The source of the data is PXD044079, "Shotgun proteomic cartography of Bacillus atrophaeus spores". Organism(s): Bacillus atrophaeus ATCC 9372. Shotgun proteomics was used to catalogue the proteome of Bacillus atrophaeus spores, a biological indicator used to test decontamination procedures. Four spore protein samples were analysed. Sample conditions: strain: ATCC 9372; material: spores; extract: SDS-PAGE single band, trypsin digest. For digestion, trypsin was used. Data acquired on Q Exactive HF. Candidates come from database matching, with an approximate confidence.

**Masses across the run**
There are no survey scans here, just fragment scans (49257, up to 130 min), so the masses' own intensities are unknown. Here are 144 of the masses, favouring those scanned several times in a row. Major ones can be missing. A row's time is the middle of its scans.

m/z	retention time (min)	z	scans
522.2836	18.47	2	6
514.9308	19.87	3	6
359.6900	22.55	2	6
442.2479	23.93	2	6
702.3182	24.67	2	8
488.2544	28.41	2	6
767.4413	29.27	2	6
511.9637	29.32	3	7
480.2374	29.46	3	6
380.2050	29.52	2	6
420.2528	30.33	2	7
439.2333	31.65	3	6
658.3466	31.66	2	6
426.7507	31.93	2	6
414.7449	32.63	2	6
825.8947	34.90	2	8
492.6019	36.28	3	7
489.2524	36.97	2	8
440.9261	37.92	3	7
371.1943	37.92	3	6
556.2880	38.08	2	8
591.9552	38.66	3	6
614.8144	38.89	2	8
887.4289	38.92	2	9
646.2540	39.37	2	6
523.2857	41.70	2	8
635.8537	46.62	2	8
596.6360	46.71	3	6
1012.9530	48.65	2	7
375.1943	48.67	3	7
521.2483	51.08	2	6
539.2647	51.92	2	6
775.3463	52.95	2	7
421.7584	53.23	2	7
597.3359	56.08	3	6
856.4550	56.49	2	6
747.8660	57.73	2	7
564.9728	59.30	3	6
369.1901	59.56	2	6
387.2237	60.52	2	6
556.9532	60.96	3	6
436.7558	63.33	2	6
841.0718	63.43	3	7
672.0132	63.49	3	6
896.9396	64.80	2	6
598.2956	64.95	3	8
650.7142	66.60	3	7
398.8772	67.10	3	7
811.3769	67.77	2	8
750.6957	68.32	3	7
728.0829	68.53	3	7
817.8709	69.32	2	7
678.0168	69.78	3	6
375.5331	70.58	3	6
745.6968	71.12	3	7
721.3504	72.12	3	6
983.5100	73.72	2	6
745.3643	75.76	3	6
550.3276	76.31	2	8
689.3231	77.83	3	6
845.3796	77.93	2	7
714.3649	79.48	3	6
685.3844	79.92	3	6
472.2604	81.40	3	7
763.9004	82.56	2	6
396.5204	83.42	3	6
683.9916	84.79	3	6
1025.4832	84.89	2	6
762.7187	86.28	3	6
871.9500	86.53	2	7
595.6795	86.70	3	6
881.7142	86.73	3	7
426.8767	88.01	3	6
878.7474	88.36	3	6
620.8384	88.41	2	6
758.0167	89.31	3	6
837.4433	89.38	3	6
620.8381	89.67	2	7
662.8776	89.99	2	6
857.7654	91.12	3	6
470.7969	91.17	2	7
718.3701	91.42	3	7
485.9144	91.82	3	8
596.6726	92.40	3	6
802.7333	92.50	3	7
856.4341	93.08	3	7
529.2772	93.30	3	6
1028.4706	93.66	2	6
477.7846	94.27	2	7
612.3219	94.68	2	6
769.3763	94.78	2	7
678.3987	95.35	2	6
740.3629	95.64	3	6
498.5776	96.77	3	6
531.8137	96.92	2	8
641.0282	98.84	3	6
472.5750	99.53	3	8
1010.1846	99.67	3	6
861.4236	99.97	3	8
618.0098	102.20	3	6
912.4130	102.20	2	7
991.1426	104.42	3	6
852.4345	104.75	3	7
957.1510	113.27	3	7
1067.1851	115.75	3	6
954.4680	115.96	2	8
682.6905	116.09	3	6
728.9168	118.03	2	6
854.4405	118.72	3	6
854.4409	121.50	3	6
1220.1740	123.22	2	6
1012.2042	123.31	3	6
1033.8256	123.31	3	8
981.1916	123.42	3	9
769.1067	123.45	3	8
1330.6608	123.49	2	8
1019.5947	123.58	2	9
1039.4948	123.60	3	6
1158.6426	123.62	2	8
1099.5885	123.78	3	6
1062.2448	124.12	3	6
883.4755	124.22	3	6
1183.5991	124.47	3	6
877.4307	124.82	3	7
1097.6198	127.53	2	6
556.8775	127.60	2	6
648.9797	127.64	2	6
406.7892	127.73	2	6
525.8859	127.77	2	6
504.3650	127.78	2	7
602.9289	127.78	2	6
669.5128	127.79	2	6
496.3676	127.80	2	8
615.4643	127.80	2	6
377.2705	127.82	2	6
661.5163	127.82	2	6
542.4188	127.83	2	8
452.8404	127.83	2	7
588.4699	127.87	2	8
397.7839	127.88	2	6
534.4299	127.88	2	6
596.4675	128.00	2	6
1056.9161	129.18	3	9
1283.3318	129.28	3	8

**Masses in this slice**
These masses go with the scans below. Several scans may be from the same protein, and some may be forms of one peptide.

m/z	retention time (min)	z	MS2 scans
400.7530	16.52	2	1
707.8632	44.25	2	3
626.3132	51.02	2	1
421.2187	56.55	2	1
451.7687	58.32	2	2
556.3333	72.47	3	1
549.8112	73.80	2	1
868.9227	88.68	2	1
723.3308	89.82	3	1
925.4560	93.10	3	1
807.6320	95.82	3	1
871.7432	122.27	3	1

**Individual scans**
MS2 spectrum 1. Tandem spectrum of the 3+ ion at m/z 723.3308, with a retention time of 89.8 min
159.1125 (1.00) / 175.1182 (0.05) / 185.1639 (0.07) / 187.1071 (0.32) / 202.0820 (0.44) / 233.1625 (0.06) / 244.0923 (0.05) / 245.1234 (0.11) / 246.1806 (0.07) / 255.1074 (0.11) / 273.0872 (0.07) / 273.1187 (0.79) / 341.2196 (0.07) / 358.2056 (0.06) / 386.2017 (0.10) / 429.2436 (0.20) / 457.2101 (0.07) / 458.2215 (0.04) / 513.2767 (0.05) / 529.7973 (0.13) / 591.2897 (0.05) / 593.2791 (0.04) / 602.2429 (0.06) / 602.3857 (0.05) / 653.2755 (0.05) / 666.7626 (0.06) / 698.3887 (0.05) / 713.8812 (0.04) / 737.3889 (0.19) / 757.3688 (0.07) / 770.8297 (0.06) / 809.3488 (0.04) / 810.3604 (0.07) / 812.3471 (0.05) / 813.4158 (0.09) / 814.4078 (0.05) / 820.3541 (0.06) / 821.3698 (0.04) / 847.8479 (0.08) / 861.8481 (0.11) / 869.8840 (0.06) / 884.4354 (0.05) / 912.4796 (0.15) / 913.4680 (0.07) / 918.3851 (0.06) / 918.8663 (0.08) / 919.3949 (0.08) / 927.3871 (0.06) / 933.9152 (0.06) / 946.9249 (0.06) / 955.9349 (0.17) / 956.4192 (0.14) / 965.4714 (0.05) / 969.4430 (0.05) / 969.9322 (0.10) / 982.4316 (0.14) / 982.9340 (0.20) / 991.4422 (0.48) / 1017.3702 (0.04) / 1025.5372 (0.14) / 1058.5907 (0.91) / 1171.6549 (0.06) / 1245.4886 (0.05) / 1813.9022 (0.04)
Candidates: none found

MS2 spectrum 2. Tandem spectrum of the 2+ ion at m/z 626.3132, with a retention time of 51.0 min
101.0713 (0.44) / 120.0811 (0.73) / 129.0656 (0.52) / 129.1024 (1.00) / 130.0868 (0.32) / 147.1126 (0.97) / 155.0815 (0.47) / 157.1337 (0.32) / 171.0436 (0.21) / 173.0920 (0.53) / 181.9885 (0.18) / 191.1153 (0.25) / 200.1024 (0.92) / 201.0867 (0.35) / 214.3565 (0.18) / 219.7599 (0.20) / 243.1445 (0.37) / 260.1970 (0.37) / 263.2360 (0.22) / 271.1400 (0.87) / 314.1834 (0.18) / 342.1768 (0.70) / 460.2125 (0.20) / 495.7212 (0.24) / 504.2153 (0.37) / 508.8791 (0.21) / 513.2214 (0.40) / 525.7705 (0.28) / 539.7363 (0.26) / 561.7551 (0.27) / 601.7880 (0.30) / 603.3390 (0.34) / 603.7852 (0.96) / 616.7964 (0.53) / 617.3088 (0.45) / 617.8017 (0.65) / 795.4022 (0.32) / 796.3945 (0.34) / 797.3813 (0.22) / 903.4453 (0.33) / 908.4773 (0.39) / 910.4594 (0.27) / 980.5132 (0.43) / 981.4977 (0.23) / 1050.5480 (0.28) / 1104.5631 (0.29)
Candidates: none found

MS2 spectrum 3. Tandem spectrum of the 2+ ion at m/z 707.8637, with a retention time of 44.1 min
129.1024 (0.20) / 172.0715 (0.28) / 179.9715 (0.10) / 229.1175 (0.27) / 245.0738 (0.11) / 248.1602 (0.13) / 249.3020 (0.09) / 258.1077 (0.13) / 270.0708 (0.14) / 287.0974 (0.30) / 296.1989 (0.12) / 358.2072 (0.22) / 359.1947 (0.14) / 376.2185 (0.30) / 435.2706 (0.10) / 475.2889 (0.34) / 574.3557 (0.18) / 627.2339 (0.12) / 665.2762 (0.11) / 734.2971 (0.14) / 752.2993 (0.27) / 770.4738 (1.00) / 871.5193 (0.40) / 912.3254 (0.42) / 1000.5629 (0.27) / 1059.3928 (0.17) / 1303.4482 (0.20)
Candidates:
#1 NGDQETPVVVQTK (99%)
From: Stage III sporulation protein AG (BATR1942_10500, A0ABN3ZBX1)
Interpreted peaks: {"248.1602": "y2", "376.2185": "y3", "475.2889": "y4", "574.3557": "y5", "770.4738": "y7", "871.5193": "y8", "1000.5629": "y9", "172.0715": "b2", "287.0974": "b3", "129.1024": "y1-H2O", "358.2072": "y3-H2O", "359.1947": "y3-NH3", "270.0708": "b3-NH3", "627.2339": "b6-H2O", "258.1077": "int(QE)", "296.1989": "int(PVV)"}

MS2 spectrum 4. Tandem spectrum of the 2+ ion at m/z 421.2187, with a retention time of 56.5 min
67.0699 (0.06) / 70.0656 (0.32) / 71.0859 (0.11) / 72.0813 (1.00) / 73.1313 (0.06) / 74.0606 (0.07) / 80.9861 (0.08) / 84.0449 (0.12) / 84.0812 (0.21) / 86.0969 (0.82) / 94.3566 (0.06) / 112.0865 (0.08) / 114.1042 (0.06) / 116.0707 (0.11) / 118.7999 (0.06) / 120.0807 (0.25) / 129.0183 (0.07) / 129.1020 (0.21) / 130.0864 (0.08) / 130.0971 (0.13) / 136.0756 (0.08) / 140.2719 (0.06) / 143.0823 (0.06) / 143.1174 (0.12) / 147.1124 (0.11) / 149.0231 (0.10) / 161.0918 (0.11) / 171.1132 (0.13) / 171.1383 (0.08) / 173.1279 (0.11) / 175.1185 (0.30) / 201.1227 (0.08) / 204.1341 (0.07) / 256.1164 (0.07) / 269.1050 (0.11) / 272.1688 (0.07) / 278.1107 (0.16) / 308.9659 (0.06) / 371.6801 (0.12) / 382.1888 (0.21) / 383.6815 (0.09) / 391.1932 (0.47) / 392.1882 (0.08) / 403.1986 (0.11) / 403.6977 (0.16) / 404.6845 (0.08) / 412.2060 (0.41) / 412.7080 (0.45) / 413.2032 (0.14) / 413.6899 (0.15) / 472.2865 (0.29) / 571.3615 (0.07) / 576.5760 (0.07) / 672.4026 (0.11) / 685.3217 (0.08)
Candidates: no reliable match

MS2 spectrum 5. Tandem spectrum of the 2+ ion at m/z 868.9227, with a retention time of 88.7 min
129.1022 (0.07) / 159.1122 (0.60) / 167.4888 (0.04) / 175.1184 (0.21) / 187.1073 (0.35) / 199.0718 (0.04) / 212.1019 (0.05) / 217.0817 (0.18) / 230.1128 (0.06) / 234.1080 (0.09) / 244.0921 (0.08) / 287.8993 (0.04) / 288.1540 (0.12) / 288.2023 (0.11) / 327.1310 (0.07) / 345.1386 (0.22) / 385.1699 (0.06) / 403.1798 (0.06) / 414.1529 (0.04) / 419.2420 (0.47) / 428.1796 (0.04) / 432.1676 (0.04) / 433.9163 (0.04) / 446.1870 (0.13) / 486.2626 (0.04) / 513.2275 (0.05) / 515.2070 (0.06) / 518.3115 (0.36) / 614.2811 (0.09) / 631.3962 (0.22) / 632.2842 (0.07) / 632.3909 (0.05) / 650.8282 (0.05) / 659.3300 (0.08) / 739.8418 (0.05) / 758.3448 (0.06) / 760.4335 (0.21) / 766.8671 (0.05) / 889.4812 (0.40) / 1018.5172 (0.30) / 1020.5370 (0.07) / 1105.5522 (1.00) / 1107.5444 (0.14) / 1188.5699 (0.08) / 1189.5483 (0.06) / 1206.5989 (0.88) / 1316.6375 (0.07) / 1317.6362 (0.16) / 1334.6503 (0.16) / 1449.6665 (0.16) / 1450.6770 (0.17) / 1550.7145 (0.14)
Candidates:
#1 SVTDQTSEEEIVMIR (99%)
From: Stage III sporulation protein AG (BATR1942_10500, A0ABN3ZBX1)
Interpreted peaks: {"175.1184": "y1", "288.2023": "y2", "419.2420": "y3", "518.3115": "y4", "631.3962": "y5", "760.4335": "y6", "889.4812": "y7", "1018.5172": "y8", "1105.5522": "y9", "1206.5989": "y10", "1334.6503": "y11", "1550.7145": "y13", "187.1073": "b2", "288.1540": "b3", "403.1798": "b4", "632.2842": "b6", "1188.5699": "y10-H2O", "1316.6375": "y11-H2O", "1317.6362": "y11-NH3", "659.3300": "y11-NH3++", "766.8671": "y13-H2O++", "385.1699": "b4-H2O", "513.2275": "b5-H2O", "614.2811": "b6-H2O", "159.1122": "a2", "199.0718": "int(TD-H2O)", "212.1019": "int(QT-H2O)", "217.0817": "int(TD)", "230.1128": "int(QT)", "244.0921": "int(DQ)", "327.1310": "int(TDQ-H2O)", "345.1386": "int(TDQ)", "432.1676": "int(DQTS)", "446.1870": "int(TDQT)"}

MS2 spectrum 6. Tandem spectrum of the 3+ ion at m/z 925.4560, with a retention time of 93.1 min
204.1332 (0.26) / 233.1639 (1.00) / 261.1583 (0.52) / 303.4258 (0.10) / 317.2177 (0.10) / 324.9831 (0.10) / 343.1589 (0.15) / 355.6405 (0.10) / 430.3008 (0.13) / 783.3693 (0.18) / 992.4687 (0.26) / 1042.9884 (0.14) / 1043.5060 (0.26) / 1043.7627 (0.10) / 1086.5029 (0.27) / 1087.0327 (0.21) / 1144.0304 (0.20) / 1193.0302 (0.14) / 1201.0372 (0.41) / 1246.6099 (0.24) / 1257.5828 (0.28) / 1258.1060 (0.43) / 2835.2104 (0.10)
Candidates:
#1 FILNDSTSTESGYISNENRTDLIGK (90%)
From: Membrane bound hydrolase (BATR1942_11005, A0ABM5LZ18)
Interpreted peaks: {"204.1332": "y2", "317.2177": "y3", "430.3008": "y4", "1246.6099": "y11", "992.4687": "y18++", "1042.9884": "y19++", "1086.5029": "y20++", "1144.0304": "y21++", "1201.0372": "y22++", "1257.5828": "y23++", "261.1583": "b2", "233.1639": "a2", "343.1589": "int(LND)"}

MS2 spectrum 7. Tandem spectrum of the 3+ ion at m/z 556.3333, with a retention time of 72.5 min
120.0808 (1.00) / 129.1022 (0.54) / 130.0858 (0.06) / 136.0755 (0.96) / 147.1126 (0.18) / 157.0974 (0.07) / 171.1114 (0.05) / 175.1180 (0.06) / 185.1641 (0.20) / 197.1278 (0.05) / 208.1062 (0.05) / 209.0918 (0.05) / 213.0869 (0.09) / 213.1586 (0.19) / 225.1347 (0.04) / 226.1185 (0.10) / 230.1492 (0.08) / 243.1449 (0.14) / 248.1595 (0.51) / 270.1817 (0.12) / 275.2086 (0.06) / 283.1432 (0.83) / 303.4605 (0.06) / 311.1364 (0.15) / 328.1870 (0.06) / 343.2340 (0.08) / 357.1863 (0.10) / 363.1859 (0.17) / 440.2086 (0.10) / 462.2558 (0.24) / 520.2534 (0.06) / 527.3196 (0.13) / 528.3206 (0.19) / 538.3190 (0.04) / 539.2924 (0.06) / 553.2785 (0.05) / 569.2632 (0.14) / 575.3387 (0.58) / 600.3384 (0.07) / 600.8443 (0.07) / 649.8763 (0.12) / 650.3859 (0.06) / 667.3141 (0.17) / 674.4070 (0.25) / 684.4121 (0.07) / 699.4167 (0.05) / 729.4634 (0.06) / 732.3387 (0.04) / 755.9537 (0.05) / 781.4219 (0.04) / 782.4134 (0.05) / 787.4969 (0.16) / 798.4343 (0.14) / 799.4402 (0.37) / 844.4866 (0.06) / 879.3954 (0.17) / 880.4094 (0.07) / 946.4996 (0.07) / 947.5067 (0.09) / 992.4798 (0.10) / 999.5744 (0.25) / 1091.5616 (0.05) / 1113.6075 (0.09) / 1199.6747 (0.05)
Candidates:
#1 GVLVVAQGVDNVQIKK (90%)
From: Stage III sporulation protein AG (BATR1942_10500, A0ABN3ZBX1)
Interpreted peaks: {"147.1126": "y1", "275.2086": "y2", "729.4634": "y6", "844.4866": "y7", "1199.6747": "y11", "600.3384": "y11++", "649.8763": "y12++", "699.4167": "y13++", "755.9537": "y14++", "157.0974": "b2", "270.1817": "b3", "130.0858": "y1-NH3", "650.3859": "b7-NH3", "129.1022": "a2", "600.8443": "y11++ iso1"}
Likely co-fragmented peptide: FYNKNPDLVLVDTK, 3+, precursor 555.97. Ions: y2 248.1595, y3 363.1859, y4 462.2558, b4 553.2785, y5 575.3387, y6 674.4070, y7 787.4969, b7 879.3954, b8 992.4798, y9 999.5744

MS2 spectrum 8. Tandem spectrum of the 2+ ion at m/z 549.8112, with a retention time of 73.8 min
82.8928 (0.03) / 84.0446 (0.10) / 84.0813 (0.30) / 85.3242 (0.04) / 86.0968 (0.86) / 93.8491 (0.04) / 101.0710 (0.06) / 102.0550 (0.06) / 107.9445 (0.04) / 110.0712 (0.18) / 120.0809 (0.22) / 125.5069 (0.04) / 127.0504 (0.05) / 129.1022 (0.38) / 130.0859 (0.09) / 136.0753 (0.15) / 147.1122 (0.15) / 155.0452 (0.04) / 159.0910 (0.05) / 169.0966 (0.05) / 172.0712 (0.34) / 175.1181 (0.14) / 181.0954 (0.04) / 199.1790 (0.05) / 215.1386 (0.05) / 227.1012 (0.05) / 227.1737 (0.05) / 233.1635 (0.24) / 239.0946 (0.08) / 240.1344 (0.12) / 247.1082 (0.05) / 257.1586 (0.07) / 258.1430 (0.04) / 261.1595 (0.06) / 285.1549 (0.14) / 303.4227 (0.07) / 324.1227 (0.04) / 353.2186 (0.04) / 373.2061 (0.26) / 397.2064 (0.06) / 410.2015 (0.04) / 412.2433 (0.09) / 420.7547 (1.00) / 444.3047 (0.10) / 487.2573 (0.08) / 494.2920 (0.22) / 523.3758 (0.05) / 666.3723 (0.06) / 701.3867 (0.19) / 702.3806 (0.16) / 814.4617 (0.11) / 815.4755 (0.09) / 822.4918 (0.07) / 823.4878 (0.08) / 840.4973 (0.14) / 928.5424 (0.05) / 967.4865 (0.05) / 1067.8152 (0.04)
Candidates:
#1 GNLLTLNPEK (99%)
From: Membrane bound hydrolase (BATR1942_11005, A0ABM5LZ18)
Interpreted peaks: {"147.1122": "y1", "373.2061": "y3", "487.2573": "y4", "701.3867": "y6", "814.4617": "y7", "172.0712": "b2", "285.1549": "b3", "129.1022": "y1-H2O", "130.0859": "y1-NH3", "258.1430": "y2-H2O", "155.0452": "b2-NH3", "257.1586": "a3", "84.0446": "imm(E-H2O)", "84.0813": "imm(K-NH3)", "86.0968": "imm(L/I)", "102.0550": "imm(E)"}

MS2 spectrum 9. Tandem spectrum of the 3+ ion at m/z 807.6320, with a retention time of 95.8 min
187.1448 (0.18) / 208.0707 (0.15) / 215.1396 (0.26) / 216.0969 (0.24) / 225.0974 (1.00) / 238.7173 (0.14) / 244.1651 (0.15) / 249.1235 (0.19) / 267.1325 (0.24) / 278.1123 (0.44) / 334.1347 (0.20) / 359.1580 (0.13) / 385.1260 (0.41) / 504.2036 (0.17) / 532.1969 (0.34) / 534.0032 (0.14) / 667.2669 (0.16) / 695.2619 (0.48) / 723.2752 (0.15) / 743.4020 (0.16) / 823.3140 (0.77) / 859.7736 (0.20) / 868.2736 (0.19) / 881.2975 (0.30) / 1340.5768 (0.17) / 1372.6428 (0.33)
Candidates: not identified

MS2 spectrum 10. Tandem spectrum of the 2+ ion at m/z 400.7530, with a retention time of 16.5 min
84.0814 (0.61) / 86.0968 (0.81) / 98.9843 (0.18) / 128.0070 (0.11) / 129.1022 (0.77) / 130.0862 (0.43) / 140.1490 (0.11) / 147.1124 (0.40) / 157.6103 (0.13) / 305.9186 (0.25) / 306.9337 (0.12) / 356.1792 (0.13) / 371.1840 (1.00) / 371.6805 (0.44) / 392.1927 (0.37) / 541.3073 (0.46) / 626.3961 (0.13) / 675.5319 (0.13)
Candidates: none found

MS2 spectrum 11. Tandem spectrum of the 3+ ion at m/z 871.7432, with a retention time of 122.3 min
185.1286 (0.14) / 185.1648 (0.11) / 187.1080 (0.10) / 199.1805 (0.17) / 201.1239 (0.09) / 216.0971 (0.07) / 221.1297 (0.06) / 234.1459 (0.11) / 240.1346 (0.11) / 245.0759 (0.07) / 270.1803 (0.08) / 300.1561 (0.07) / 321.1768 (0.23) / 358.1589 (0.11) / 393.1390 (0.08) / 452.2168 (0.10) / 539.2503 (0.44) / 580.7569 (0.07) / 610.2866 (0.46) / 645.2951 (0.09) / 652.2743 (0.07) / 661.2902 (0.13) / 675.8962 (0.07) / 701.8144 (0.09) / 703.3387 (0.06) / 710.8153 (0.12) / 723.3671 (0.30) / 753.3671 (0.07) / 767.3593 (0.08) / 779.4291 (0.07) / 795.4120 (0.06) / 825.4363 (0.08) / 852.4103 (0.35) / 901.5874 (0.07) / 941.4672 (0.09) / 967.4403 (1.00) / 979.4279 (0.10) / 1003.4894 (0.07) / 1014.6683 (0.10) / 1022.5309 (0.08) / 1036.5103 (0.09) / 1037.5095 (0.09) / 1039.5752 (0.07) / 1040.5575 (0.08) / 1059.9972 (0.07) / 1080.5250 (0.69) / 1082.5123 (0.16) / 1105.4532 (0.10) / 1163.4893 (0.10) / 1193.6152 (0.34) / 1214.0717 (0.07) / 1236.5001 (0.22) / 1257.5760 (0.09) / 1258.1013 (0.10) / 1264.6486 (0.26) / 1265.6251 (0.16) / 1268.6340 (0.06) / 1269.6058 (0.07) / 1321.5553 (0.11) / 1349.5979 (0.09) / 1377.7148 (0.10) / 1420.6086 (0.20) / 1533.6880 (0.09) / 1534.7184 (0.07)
Candidates:
#1 VSAGEDDTSKDMLALIDELASMSSK (90%)
From: Alkyl hydroperoxide reductase subunit F (BATR1942_18040, A0ABM5M334)
Interpreted peaks: {"234.1459": "y2", "321.1768": "y3", "452.2168": "y4", "539.2503": "y5", "610.2866": "y6", "723.3671": "y7", "852.4103": "y8", "967.4403": "y9", "1080.5250": "y10", "1193.6152": "y11", "1264.6486": "y12", "1377.7148": "y13", "1214.0717": "y23++", "1257.5760": "y24++", "187.1080": "b2", "1105.4532": "b11", "1236.5001": "b12", "1349.5979": "b13", "1420.6086": "b14", "710.8153": "b14++", "1533.6880": "b15", "767.3593": "b15++", "240.1346": "b3-H2O", "701.8144": "b14-H2O++", "185.1286": "int(LA)", "216.0971": "int(SAG)", "245.0759": "int(ED)", "358.1589": "int(IDE)"}

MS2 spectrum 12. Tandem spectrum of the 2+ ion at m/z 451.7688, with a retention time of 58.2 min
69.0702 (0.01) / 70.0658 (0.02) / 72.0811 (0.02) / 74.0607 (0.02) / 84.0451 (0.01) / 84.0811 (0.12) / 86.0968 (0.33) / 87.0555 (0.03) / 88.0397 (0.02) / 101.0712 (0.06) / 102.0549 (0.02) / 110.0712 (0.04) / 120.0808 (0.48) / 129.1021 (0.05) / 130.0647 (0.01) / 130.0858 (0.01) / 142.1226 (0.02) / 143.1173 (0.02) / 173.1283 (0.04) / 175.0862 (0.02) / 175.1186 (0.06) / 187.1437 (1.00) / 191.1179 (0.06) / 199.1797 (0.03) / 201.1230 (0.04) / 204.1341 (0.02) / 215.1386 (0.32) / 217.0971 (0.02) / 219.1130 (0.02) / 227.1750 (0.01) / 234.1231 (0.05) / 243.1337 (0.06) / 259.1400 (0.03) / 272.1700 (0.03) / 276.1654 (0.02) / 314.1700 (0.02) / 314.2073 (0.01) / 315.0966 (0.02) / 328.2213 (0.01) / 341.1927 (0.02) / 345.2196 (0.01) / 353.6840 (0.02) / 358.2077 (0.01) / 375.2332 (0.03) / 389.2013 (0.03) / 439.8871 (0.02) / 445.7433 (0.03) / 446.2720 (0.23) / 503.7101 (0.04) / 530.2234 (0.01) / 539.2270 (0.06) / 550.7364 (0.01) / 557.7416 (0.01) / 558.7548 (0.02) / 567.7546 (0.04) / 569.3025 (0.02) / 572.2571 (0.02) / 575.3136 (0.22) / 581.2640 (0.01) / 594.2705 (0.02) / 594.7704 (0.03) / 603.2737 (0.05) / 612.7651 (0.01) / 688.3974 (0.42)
Candidates:
#1 TIIEAVTR (99%)
From: Stage III sporulation protein AG (BATR1942_10500, A0ABN3ZBX1)
Interpreted peaks: {"175.1186": "y1", "276.1654": "y2", "375.2332": "y3", "446.2720": "y4", "575.3136": "y5", "688.3974": "y6", "215.1386": "b2", "328.2213": "b3", "259.1400": "y2-NH3", "358.2077": "y3-NH3", "74.0607": "a1", "187.1437": "a2", "173.1283": "int(VT-CO)", "199.1797": "int(II-CO)", "201.1230": "int(VT)", "227.1750": "int(II)", "243.1337": "int(IE)", "314.1700": "int(IEA)", "72.0811": "imm(V)", "84.0451": "imm(E-H2O)", "86.0968": "imm(L/I)", "102.0549": "imm(E)"}

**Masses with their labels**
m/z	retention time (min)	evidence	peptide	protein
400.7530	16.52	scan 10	no label	-
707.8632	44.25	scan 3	NGDQETPVVVQTK	Stage III sporulation protein AG (A0ABN3ZBX1)
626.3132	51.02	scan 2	no label	-
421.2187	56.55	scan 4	no label	-
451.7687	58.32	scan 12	TIIEAVTR	Stage III sporulation protein AG (A0ABN3ZBX1)
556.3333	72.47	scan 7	GVLVVAQGVDNVQIKK	Stage III sporulation protein AG (A0ABN3ZBX1)
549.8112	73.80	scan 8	GNLLTLNPEK	Membrane bound hydrolase (A0ABM5LZ18)
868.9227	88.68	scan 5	SVTDQTSEEEIVMIR	Stage III sporulation protein AG (A0ABN3ZBX1)
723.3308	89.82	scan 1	no label	-
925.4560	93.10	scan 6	FILNDSTSTESGYISNENRTDLIGK	Membrane bound hydrolase (A0ABM5LZ18)
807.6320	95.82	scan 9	no label	-
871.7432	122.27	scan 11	VSAGEDDTSKDMLALIDELASMSSK	Alkyl hydroperoxide reductase subunit F (A0ABM5M334)

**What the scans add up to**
- Scans 3, 5, 7 and 12: 4 peptides of Stage III sporulation protein AG (BATR1942_10500, A0ABN3ZBX1). These scans cover residues 155-182 and 188-211 of its 231 residues.
- Scans 6 and 8: 2 peptides of Membrane bound hydrolase (BATR1942_11005, A0ABM5LZ18). These scans cover residues 181-190 and 363-387 of its 438 residues.